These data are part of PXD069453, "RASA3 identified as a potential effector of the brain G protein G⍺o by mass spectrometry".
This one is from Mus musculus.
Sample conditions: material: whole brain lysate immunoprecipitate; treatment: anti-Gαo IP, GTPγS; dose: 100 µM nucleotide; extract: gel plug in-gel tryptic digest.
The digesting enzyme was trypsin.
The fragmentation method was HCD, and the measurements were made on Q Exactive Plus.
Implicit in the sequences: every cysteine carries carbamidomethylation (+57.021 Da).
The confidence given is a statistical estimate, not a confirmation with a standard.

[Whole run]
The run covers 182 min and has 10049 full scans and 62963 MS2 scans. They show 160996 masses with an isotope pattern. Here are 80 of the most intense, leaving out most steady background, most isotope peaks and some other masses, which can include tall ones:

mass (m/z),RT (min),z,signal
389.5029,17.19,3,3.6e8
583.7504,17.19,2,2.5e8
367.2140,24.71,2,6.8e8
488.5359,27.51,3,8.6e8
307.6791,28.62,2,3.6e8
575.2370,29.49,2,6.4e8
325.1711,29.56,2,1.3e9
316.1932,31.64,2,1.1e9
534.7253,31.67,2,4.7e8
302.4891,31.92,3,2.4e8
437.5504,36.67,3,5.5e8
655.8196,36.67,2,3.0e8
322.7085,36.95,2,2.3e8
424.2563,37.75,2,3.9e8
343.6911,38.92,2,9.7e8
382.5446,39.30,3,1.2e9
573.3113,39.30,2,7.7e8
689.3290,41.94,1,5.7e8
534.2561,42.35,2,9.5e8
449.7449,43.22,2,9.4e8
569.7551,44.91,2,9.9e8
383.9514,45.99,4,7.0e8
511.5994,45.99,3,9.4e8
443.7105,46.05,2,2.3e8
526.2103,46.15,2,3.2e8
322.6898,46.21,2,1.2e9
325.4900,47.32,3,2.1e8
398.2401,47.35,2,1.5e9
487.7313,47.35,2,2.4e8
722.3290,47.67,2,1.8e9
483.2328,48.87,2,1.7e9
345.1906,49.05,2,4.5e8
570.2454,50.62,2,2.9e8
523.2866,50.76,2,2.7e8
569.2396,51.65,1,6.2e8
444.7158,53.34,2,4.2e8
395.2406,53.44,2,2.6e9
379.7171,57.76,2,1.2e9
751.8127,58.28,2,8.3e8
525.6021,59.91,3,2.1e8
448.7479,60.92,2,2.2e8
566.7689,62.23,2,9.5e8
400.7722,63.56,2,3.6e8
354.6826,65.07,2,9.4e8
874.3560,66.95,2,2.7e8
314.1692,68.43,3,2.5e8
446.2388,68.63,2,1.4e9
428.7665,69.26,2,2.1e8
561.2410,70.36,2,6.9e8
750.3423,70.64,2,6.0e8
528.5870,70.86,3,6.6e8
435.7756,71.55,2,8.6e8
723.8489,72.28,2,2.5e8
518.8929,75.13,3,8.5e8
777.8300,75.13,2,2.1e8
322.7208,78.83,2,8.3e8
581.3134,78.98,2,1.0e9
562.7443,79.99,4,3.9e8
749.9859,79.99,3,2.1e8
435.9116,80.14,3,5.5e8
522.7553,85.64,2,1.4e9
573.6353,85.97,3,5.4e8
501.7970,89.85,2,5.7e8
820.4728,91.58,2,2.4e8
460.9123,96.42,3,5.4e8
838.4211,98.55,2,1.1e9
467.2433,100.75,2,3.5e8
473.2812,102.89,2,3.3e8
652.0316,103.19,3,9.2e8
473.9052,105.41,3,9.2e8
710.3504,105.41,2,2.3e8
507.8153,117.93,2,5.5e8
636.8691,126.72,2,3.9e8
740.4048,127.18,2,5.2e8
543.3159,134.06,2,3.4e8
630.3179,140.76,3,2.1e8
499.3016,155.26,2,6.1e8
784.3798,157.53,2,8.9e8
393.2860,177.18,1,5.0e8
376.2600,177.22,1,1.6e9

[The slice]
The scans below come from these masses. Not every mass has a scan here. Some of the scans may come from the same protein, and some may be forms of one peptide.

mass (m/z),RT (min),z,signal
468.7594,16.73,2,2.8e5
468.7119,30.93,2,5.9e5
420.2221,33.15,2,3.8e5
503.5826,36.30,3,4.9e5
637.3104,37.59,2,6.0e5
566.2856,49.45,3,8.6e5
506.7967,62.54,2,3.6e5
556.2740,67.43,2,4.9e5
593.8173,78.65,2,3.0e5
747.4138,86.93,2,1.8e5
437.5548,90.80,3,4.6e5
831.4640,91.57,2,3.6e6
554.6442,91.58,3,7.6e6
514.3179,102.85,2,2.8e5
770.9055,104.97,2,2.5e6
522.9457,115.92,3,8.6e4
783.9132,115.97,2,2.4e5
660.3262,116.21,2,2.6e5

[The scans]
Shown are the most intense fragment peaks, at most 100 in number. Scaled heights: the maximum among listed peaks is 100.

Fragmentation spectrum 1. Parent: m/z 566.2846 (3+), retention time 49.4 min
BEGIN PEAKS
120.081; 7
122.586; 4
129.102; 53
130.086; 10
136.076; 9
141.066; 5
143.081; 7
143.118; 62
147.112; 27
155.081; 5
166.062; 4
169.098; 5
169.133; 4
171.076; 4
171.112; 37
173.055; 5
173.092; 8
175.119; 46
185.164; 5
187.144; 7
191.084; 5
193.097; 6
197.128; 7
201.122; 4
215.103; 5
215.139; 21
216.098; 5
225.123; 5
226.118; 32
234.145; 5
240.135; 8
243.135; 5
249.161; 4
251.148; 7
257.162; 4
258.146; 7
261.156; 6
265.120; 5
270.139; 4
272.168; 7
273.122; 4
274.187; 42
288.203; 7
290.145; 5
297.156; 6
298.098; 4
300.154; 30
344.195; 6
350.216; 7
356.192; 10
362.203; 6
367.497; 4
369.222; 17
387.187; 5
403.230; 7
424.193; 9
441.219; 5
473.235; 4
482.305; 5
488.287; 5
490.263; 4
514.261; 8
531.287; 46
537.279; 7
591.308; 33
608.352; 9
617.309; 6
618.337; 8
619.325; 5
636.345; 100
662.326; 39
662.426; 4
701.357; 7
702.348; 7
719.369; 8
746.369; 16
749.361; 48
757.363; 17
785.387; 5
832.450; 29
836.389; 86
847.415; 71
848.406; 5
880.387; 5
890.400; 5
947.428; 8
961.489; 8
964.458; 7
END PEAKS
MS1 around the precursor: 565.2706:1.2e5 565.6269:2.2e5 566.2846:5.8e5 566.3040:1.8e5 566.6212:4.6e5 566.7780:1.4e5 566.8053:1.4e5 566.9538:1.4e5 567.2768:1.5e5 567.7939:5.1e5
Assigned peaks:
636.35	b6
836.39	y7
749.36	y6
531.29	y4
175.12	y1
274.19	y2
662.33	y5
608.35	a6
424.19	HSQA internal
618.34	b6-H2O
947.43	y8-NH3
514.26	y4-NH3
403.23	y3
964.46	y8
350.22	b3
297.16	QAP internal
619.33	b6-NH3
185.16	a2
257.16	y2-NH3
Likeliest peptide: VLHSQAPQSSMQEVR
Confidence in the match: near certain, 99%
Protein: AarF domain-containing protein kinase 1 (Adck1, Q9D0L4)

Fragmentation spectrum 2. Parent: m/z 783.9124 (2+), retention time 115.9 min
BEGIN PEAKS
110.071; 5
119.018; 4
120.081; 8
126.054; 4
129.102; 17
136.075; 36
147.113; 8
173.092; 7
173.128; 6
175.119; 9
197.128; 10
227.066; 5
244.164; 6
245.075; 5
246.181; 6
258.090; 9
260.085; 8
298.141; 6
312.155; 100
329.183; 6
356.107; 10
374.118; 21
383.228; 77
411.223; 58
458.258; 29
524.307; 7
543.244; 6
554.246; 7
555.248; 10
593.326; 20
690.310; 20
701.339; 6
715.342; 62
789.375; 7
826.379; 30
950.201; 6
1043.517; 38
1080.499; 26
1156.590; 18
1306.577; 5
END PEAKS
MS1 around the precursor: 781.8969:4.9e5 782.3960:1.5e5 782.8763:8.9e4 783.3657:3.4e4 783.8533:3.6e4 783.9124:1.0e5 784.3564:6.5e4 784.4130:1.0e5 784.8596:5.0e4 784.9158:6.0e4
Assigned peaks:
312.16	b3
383.23	a4
715.34	y6
411.22	b4
1043.52	y9
826.38	y7-NH3
458.26	y4
593.33	b6-H2O
1156.59	y10
129.10	y1-H2O
197.13	b2
258.09	PC internal
147.11	y1
524.31	b5
246.18	y2
329.18	SIQ internal
Likeliest peptide: [+26.0157]-LGDVISIQPCPDVK
Confidence in the match: very likely, 85%
Protein: Transitional endoplasmic reticulum ATPase (Vcp, Q01853)

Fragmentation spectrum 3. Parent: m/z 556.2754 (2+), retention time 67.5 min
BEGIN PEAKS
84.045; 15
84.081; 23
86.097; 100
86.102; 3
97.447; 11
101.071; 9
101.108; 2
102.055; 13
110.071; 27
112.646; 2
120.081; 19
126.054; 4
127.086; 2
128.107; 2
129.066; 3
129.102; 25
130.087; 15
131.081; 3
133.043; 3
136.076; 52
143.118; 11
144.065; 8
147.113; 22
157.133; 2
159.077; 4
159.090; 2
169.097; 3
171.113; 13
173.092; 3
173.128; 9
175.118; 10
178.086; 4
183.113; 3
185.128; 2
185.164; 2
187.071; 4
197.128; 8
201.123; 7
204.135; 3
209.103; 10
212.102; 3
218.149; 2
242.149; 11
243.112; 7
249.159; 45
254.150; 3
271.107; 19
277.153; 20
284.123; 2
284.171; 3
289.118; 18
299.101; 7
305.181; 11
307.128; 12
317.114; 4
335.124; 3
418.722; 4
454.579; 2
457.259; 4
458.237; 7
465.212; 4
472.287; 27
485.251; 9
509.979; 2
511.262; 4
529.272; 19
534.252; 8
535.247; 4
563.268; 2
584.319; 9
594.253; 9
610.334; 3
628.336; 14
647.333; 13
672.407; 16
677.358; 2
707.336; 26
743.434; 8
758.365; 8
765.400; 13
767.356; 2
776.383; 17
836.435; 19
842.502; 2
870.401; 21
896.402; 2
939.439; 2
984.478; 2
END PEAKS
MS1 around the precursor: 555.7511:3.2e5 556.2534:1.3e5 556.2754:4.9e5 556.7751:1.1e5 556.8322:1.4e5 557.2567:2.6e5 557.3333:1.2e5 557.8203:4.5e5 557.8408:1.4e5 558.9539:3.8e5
Assigned peaks:
86.10	immonium L/I
136.08	immonium Y
707.34	y6
129.10	y1-H2O
84.08	immonium K-NH3
147.11	y1
870.40	y7
289.12	y5-NH3 2+
84.05	immonium E-H2O
130.09	y1-NH3
647.33	b6
102.06	immonium E
242.15	b3
305.18	y3
101.07	a2
594.25	y5
201.12	y2-NH3
465.21	y4
129.07	b2
133.04	immonium C(cam)
218.15	y2
101.11	immonium K
Likeliest peptide: GALYLECSAK
Confidence in the match: near certain, 99%
Protein: Rho-related GTP-binding protein RhoF (Rhof, Q8BYP3)

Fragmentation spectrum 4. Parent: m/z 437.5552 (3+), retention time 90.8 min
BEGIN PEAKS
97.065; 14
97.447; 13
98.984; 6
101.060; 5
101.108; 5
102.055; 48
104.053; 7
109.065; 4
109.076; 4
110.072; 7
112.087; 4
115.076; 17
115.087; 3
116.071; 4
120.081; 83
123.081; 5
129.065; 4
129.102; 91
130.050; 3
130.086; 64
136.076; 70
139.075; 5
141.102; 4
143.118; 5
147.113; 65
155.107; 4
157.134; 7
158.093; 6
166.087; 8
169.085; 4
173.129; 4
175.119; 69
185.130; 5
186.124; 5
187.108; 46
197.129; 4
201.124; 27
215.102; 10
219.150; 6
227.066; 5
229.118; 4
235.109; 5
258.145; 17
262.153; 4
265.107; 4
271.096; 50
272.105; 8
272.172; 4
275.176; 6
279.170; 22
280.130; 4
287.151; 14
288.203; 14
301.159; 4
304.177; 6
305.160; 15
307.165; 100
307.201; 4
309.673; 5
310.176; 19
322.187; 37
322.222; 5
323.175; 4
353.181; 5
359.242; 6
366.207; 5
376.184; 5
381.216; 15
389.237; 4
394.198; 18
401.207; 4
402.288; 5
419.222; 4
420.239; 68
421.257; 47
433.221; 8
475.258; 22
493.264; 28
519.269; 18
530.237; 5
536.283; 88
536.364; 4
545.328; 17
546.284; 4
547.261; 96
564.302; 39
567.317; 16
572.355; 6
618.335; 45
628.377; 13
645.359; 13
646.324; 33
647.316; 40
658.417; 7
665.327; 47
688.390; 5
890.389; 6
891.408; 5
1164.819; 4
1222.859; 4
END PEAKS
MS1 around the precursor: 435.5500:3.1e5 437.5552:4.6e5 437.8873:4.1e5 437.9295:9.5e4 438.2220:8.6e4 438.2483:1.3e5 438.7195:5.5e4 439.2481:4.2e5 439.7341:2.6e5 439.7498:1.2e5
Assigned peaks:
547.26	b4
536.28	y4
120.08	immonium F
175.12	y1
102.06	immonium E
421.26	y3
665.33	y5
618.34	a5
647.32	y5-H2O
322.19	y2
646.32	b5
519.27	a4
305.16	y2-NH3
287.15	b2-NH3
433.22	b3
304.18	b2
158.09	y1-NH3
530.24	b4-NH3
112.09	immonium R-NH3
Likeliest peptide: FRENVEDVFR
Confidence in the match: near certain, 99%
Protein: Rho-related GTP-binding protein RhoF (Rhof, Q8BYP3)

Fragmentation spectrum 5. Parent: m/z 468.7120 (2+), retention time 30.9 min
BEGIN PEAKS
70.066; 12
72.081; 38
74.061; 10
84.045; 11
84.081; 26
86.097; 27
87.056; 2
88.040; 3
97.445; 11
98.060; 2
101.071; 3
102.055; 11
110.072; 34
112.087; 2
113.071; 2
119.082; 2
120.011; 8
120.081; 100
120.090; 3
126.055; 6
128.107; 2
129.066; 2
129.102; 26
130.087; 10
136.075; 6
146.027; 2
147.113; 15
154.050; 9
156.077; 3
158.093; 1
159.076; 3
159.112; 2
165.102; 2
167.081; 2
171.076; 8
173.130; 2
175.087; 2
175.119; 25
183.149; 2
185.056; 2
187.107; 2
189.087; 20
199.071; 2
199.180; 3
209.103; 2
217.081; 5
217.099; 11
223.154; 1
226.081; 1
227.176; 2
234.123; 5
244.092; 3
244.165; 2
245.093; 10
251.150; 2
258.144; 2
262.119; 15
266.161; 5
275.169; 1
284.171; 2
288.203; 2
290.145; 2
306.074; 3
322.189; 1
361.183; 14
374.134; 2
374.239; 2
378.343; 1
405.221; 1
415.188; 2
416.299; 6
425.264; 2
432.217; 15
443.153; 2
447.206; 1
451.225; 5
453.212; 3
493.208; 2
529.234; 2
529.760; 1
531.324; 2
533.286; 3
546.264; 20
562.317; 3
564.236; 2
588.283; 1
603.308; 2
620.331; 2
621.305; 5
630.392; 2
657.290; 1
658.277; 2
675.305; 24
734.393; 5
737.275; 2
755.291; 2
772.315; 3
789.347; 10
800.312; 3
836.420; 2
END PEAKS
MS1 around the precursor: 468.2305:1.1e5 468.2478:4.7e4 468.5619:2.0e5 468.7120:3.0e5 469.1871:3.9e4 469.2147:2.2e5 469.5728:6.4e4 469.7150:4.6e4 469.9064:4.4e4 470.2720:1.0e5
Assigned peaks:
120.08	immonium F
175.12	y1
675.31	y6
546.26	y5
432.22	y4
262.12	b2
361.18	y3
102.06	immonium E
84.05	immonium E-H2O
789.35	y7
245.09	b2-NH3
234.12	a2
88.04	immonium D
772.32	y7-NH3
290.15	y2
529.23	y5-NH3
112.09	immonium R-NH3
374.13	b3-NH3
658.28	y6-NH3
87.06	immonium N
158.09	y1-NH3
657.29	y6-H2O
Likeliest peptide: FNENAADR
Confidence in the match: near certain, 99%
Protein: Zinc finger C2HC domain-containing protein 1A (Zc2hc1a, Q8BJH1)

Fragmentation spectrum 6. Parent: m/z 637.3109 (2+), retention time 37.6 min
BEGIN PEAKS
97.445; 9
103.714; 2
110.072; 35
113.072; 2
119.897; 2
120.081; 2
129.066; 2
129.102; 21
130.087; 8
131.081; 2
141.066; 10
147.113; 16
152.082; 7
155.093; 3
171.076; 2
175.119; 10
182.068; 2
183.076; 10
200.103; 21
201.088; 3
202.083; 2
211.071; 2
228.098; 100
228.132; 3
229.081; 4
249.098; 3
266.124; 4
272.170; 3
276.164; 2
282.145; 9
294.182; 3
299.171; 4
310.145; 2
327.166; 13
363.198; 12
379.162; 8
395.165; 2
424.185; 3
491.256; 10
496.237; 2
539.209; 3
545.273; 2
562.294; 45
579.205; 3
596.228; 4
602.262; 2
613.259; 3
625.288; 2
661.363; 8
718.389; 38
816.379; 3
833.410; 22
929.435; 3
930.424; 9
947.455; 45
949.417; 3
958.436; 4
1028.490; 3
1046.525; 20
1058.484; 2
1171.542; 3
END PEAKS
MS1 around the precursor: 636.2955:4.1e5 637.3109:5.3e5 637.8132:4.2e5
Assigned peaks:
228.10	b2
562.29	y5
947.46	y9
718.39	y7
833.41	y8
200.10	a2
1046.53	y10
327.17	b3
363.20	y3
175.12	y1
491.26	y4
930.42	y9-NH3
661.36	y6
299.17	a3
596.23	b6-NH3
816.38	y8-NH3
424.19	b4-NH3
539.21	b5-NH3
228.13	GVA internal
613.26	b6
929.44	y9-H2O
545.27	y5-NH3
276.16	y2
211.07	b2-NH3
Likeliest peptide: [+26.0157]-SNVNDGVAQSTR
Confidence in the match: toss-up, 60%
Protein: Triosephosphate isomerase (Tpi1, P17751), if the peptide is right

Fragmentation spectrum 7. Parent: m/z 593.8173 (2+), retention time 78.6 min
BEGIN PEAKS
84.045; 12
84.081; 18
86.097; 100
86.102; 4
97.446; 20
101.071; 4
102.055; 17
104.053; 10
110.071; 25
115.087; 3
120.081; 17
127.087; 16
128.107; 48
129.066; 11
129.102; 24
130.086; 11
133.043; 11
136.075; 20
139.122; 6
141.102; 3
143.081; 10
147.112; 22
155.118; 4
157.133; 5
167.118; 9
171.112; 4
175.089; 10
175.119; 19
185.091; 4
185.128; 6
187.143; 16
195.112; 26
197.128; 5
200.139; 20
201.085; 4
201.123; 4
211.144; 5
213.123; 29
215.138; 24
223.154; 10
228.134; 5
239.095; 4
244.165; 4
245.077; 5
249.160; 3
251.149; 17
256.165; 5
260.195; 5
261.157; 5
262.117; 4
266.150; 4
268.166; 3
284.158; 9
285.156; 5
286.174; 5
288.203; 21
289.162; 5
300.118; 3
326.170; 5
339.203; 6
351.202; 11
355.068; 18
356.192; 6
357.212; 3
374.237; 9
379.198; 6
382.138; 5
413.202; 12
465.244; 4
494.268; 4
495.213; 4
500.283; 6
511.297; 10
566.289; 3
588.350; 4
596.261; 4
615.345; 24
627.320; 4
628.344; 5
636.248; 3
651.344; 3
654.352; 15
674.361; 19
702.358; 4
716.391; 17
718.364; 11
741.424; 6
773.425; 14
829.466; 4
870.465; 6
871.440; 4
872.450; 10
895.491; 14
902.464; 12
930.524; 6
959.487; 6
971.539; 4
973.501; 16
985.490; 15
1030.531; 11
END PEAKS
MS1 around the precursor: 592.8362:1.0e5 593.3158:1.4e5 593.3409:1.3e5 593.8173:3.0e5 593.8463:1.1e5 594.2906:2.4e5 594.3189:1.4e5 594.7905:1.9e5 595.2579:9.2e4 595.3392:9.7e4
Assigned peaks:
86.10	immonium L/I
200.14	a2
175.12	y1
102.06	immonium E
654.35	y6-CH4SO
902.46	y8
84.05	immonium E-H2O
718.36	y6
104.05	immonium M
356.19	b4
959.49	y9
228.13	b2
285.16	b3
Likeliest peptide: NIGALPVEM[+15.9949]AR
Confidence in the match: very likely, 90%
Protein: Microtubule-associated serine/threonine-protein kinase 1 (Mast1, Q9R1L5)
Another precursor seems to contribute: AALTLTPSAVNK (2+, m/z 593.34): b2 143.08, y1 147.11, b3 256.17, y2 261.16, b4 357.21, y6 615.35, y7 716.39, y9 930.52

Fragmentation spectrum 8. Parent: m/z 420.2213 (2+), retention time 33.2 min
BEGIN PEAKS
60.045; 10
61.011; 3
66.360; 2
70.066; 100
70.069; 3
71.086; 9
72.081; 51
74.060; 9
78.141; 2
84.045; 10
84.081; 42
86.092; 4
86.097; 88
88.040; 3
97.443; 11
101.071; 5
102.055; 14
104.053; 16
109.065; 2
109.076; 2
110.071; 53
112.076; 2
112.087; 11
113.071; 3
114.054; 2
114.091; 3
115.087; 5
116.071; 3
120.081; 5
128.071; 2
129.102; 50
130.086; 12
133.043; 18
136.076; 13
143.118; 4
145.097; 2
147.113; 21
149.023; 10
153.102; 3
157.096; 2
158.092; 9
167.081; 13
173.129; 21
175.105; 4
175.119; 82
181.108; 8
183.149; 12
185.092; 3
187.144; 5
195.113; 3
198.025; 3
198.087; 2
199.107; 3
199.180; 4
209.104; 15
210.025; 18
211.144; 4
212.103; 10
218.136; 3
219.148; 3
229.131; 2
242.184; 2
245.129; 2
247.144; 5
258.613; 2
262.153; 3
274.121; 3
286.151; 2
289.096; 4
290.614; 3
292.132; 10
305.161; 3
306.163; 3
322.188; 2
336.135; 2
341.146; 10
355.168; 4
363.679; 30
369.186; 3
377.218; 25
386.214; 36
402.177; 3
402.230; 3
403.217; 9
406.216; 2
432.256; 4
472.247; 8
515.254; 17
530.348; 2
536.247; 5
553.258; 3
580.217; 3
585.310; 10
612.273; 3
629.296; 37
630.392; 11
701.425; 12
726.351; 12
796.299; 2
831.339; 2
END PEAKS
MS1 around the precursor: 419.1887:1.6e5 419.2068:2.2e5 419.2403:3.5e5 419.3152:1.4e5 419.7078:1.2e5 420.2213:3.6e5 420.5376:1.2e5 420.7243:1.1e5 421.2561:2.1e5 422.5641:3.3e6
Assigned peaks:
70.07	immonium P
86.10	immonium L/I
175.12	y1
629.30	y5
386.21	y3
363.68	y6 2+
515.25	y4
102.06	immonium E
726.35	y6
183.15	a2
112.09	immonium R-NH3
341.15	PNE internal
84.05	immonium E-H2O
158.09	y1-NH3
355.17	y6-NH3 2+
211.14	b2
612.27	y5-NH3
369.19	y3-NH3
Likeliest peptide: LPNEPNR
Confidence in the match: near certain, 98%
Protein: Dipeptidyl peptidase 9 (Dpp9, Q8BVG4)

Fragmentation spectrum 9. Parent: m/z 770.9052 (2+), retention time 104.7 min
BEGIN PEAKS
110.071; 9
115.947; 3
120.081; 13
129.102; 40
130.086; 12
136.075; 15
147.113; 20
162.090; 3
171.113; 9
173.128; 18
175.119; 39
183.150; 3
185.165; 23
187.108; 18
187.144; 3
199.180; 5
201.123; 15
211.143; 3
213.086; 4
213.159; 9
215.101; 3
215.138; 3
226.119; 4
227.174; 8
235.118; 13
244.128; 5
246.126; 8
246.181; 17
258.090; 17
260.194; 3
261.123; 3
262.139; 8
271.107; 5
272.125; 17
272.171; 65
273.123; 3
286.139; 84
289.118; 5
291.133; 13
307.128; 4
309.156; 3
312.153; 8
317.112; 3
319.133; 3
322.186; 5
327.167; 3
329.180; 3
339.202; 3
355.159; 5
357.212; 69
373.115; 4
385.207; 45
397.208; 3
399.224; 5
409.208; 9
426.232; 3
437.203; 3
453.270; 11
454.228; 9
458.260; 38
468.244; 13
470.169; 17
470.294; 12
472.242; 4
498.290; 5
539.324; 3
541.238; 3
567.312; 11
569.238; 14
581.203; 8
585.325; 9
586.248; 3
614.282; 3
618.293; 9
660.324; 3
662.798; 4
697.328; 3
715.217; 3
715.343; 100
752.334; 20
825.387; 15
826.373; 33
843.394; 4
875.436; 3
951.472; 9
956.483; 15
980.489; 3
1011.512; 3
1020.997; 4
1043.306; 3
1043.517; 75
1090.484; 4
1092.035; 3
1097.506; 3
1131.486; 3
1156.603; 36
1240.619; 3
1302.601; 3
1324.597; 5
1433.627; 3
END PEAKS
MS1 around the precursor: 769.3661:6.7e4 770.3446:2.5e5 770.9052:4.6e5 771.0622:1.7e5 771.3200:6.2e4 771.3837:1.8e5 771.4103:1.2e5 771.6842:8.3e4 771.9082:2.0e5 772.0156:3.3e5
Compared with scan 2, the neutral mass is about 26.01 Da lighter. The peaks in common include that scan's y1, y2, y4, y6, y9 and y10. Moved by the same mass: scan 2's b2 to 171.11, b3 to 286.14, b4 to 385.21, b5 to 498.29.
Assigned peaks:
715.34	y6
286.14	b3
1043.52	y9
357.21	a4
385.21	b4
129.10	y1-H2O
458.26	y4
1156.60	y10
826.37	y7-NH3
185.17	VI-CO internal
147.11	y1
187.11	DV-CO internal
173.13	IS-CO internal
246.18	y2
272.13	GDV internal
470.17	PCPD internal
258.09	PC internal
825.39	y7-H2O
956.48	y8
201.12	IS internal
569.24	PCPDV internal
130.09	y1-NH3
470.29	a5
567.31	b6-H2O
171.11	b2
618.29	y5
213.16	VI internal
585.33	b6
312.15	PDV internal
498.29	b5
843.39	y7
373.12	CPD internal
226.12	QP internal
213.09	PD internal
697.33	y6-H2O
426.23	SIQP internal
215.10	DV internal
329.18	SIQ internal
339.20	IQP internal
Likeliest peptide: LGDVISIQPCPDVK
Confidence in the match: near certain, 99%
Protein: Transitional endoplasmic reticulum ATPase (Vcp, Q01853)

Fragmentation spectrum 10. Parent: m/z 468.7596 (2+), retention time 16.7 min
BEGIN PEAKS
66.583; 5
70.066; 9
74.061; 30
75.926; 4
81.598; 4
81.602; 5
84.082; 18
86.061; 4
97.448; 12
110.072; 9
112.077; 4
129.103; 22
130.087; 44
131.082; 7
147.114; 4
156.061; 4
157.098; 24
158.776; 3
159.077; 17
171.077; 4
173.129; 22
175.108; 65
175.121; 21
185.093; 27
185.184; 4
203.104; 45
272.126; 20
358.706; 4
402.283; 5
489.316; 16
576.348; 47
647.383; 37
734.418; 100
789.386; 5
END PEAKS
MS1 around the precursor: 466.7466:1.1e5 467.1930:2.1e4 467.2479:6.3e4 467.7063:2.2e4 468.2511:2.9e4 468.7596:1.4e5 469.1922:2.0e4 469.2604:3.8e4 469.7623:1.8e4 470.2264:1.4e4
Assigned peaks:
734.42	y7
175.11	a2
576.35	y5
203.10	b2
647.38	y6
74.06	a1
185.09	b2-H2O
175.12	y1
272.13	b3-H2O
84.08	immonium K-NH3
159.08	SA internal
489.32	y4
131.08	SA-CO internal
402.28	y3
358.71	y7-H2O 2+
Likeliest peptide: TTSASSVKR
Confidence in the match: near certain, 99%
Protein: Microtubule-associated protein 4 (Map4, P27546)

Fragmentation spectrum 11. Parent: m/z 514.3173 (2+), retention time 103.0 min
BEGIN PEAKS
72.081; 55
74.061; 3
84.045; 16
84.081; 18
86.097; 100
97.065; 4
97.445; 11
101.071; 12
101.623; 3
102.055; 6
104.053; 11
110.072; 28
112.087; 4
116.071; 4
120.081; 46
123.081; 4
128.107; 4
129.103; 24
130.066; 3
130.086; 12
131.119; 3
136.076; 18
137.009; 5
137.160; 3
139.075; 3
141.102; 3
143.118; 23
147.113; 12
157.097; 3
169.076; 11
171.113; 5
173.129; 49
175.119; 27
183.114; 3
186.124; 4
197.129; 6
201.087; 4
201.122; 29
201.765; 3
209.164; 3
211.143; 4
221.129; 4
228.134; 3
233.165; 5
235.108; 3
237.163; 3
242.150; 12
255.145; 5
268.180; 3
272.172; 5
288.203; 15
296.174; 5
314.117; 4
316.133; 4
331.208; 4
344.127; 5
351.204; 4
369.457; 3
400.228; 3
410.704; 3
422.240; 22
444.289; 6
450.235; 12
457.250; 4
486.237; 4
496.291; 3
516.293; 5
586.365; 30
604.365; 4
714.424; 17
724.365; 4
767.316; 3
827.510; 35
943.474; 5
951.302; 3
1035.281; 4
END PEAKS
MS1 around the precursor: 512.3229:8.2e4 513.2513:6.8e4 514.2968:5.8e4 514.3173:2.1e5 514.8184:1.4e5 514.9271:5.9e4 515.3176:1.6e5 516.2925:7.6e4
Assigned peaks:
86.10	immonium L/I
72.08	immonium V
173.13	a2
827.51	y8
586.37	y6
201.12	b2
175.12	y1
129.10	GV-CO internal
143.12	LG-CO internal
714.42	y7
84.05	immonium Q-NH3
242.15	LQ internal
101.07	immonium Q
444.29	y4
171.11	LG internal
331.21	y3
112.09	immonium R-NH3
74.06	a1
183.11	b2-H2O
157.10	GV internal
Likeliest peptide: TVLQAALGVR
Confidence in the match: near certain, 99%
Protein: Alsin (Als2, Q920R0)

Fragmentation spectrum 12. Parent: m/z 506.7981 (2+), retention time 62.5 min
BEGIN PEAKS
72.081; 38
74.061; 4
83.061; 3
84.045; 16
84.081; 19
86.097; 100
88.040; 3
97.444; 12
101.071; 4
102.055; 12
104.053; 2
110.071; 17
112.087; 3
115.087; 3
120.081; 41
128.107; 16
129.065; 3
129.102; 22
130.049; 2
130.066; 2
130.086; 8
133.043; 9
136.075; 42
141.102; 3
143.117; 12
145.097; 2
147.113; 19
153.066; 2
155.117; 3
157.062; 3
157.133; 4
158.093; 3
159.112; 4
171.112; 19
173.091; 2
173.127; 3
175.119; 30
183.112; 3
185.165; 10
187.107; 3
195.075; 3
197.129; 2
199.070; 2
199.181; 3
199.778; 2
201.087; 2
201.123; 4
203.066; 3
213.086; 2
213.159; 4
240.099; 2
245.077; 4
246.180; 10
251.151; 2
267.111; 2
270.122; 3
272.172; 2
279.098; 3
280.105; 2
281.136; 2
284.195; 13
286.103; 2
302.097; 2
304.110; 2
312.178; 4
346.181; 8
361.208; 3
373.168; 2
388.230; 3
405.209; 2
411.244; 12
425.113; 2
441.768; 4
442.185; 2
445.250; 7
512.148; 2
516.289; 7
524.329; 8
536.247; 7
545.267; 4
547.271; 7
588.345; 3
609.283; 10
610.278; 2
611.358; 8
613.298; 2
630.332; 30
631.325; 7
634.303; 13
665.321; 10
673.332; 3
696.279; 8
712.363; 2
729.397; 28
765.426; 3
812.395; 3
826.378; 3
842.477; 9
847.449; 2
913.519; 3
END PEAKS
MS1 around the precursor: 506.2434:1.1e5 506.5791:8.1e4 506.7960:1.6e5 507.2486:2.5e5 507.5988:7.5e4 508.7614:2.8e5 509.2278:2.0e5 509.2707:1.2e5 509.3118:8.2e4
Assigned peaks:
86.10	immonium L/I
72.08	immonium V
630.33	y6
175.12	y1
729.40	y7
171.11	b2
284.20	b3
143.12	a2
842.48	y8
346.18	y3
516.29	y5
445.25	y4
112.09	immonium R-NH3
158.09	y1-NH3
913.52	y9
613.30	y6-NH3
712.36	y7-NH3
Likeliest peptide: VAIVNAVGNR
Confidence in the match: near certain, 99%
Protein: Protocadherin Fat 3 (Fat3, Q8BNA6)

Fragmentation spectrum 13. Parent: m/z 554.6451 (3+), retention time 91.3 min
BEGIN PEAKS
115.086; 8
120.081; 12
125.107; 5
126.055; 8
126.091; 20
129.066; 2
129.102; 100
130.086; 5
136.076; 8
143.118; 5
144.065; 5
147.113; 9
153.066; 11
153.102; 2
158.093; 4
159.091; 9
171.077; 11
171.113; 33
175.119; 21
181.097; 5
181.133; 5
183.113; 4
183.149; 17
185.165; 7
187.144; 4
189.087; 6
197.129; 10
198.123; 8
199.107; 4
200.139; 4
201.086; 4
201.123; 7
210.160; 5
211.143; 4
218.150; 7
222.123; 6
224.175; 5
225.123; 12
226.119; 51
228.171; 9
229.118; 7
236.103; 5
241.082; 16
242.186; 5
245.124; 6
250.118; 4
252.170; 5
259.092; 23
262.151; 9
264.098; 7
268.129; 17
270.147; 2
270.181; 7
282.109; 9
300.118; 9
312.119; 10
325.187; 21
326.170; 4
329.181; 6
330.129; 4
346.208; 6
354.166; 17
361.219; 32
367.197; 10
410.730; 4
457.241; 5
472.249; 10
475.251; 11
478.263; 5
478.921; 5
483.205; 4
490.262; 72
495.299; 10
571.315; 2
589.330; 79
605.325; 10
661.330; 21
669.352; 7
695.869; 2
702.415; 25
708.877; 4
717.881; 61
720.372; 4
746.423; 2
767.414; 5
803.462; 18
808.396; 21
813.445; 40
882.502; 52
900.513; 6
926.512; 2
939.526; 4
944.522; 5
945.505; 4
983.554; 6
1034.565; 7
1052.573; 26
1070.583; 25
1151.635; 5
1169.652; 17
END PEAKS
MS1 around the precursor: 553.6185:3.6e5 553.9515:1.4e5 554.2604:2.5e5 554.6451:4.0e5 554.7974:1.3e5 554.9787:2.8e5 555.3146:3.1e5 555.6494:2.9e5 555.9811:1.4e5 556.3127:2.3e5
Assigned peaks:
129.10	y1-H2O
882.50	y7
171.11	b2
1052.57	y9-H2O
1070.58	y9
120.08	immonium F
147.11	y1
136.08	immonium Y
983.55	y8
329.18	y5 2+
143.12	a2
130.09	y1-NH3
457.24	y3
746.42	y13 2+
153.10	b2-H2O
Likeliest peptide: GIPNPISTPKVTYFK
Confidence in the match: near certain, 99%
Protein: SERTA domain-containing protein 4 (Sertad4, A7DTG3)

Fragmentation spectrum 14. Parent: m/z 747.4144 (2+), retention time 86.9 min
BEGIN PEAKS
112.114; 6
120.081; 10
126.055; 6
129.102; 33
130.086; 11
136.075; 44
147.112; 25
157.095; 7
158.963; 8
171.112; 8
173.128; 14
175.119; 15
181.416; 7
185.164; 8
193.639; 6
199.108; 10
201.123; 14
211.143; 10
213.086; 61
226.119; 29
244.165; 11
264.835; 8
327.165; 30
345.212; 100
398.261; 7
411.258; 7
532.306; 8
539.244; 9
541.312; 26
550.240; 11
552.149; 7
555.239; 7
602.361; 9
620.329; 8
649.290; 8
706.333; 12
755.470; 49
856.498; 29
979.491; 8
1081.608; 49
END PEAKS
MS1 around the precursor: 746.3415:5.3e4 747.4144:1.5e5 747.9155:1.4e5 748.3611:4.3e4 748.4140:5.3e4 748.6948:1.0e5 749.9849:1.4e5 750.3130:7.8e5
Assigned peaks:
345.21	y3
213.09	PD internal
1081.61	y10
755.47	y7
129.10	y1-H2O
327.17	PQT internal
226.12	PQ internal
856.50	y8
541.31	y10 2+
147.11	y1
201.12	b2
173.13	a2
130.09	y1-NH3
199.11	TP internal
539.24	PDPQT internal
171.11	TP-CO internal
532.31	y10-H2O 2+
411.26	PTLV internal
Likeliest peptide: LSPDPQTPTLVPTK
Confidence in the match: very likely, 90%
Protein: Microtubule-associated serine/threonine-protein kinase 1 (Mast1, Q9R1L5)

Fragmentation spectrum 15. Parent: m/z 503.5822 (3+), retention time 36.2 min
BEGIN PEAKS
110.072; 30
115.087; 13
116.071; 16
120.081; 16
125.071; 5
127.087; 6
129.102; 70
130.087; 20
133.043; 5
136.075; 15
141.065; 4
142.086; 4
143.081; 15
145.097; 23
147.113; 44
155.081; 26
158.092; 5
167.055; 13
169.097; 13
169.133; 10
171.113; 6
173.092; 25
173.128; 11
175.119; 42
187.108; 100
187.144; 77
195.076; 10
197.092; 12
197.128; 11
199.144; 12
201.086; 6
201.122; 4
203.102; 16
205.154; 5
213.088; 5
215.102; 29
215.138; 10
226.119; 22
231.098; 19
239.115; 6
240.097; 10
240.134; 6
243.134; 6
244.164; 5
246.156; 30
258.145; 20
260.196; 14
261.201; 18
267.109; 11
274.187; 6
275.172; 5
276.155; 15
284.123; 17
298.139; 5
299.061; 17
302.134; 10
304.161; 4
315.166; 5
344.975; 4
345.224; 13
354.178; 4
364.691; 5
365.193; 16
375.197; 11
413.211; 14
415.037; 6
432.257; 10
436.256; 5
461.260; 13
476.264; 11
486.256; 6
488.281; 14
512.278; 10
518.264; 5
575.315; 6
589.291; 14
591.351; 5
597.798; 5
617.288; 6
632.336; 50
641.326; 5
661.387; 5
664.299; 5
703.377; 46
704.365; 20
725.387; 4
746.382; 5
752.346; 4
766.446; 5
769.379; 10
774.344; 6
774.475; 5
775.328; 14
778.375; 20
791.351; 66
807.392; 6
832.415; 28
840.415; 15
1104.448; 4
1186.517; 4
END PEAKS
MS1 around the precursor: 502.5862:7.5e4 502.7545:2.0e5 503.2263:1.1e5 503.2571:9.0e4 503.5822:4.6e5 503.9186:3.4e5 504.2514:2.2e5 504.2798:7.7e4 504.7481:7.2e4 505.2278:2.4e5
Assigned peaks:
187.11	a2
129.10	y1-H2O
147.11	y1
110.07	immonium H
215.10	b2
130.09	y1-NH3
258.15	y2-H2O
116.07	a1
840.42	y7
276.16	y2
413.21	b4
197.09	b2-H2O
769.38	y6
512.28	y4
617.29	b11 2+
641.33	y5
298.14	b3-H2O
354.18	PQQ internal
752.35	y6-NH3
Likeliest peptide: [+42.0106]-TATPQQAQEVHEK
Confidence in the match: very likely, 85%
Protein: Triosephosphate isomerase (Tpi1, P17751)

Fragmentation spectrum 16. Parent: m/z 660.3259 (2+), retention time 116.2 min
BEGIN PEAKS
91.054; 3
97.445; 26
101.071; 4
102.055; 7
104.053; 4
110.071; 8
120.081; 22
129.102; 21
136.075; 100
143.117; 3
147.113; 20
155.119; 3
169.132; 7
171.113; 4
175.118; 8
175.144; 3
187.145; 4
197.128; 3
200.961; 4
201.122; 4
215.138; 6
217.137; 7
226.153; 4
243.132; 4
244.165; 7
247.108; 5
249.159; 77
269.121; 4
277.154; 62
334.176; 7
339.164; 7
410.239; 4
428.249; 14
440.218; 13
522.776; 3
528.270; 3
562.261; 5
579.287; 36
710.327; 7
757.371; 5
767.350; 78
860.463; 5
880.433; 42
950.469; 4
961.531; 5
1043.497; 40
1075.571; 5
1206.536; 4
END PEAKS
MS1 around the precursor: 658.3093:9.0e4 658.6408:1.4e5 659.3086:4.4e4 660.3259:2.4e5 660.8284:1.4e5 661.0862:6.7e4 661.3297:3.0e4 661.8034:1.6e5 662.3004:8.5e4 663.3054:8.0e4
Assigned peaks:
136.08	immonium Y
767.35	y7
249.16	a2
277.15	b2
880.43	y8
1043.50	y9
579.29	y5
440.22	b3
175.12	y1
334.18	YLG internal
710.33	y6
562.26	y5-NH3
104.05	immonium M
171.11	LG internal
143.12	LG-CO internal
Likeliest peptide: LYYLGMPYGSR
Confidence in the match: near certain, 99%
Protein: Dipeptidyl peptidase 9 (Dpp9, Q8BVG4)

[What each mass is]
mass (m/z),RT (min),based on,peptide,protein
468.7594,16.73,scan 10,TTSASSVKR,Map4
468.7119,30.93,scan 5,FNENAADR,Zc2hc1a
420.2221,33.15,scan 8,LPNEPNR,Dpp9
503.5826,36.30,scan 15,[+42.0106]-TATPQQAQEVHEK,Tpi1
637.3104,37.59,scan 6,[+26.0157]-SNVNDGVAQSTR (uncertain),"Tpi1, if the peptide is right"
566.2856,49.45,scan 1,VLHSQAPQSSMQEVR,Adck1
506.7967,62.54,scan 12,VAIVNAVGNR,Fat3
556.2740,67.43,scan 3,GALYLECSAK,Rhof
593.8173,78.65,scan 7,NIGALPVEM[+15.9949]AR,Mast1
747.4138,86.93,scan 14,LSPDPQTPTLVPTK,Mast1
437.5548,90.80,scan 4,FRENVEDVFR,Rhof
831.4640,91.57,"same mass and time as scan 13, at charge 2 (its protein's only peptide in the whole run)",GIPNPISTPKVTYFK,Sertad4 (rests on one peptide)
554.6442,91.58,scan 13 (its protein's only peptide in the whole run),GIPNPISTPKVTYFK,Sertad4 (rests on one peptide)
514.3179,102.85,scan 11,TVLQAALGVR,Als2
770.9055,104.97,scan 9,LGDVISIQPCPDVK,Vcp
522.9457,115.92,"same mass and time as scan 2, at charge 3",[+26.0157]-LGDVISIQPCPDVK,Vcp
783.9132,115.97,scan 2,[+26.0157]-LGDVISIQPCPDVK,Vcp
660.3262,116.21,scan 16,LYYLGMPYGSR,Dpp9

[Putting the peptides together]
- Scans 3 and 4: 2 peptides of Rho-related GTP-binding protein RhoF (Rhof, Q8BYP3). These scans cover residues 167-186 of its 211 residues.
- Scans 7 and 14: 2 peptides of Microtubule-associated serine/threonine-protein kinase 1 (Mast1, Q9R1L5). These scans cover residues 467-477 and 1504-1517 of its 1570 residues.
- Scans 8 and 16: 2 peptides of Dipeptidyl peptidase 9 (Dpp9, Q8BVG4). These scans cover residues 71-81 and 792-798 of its 862 residues.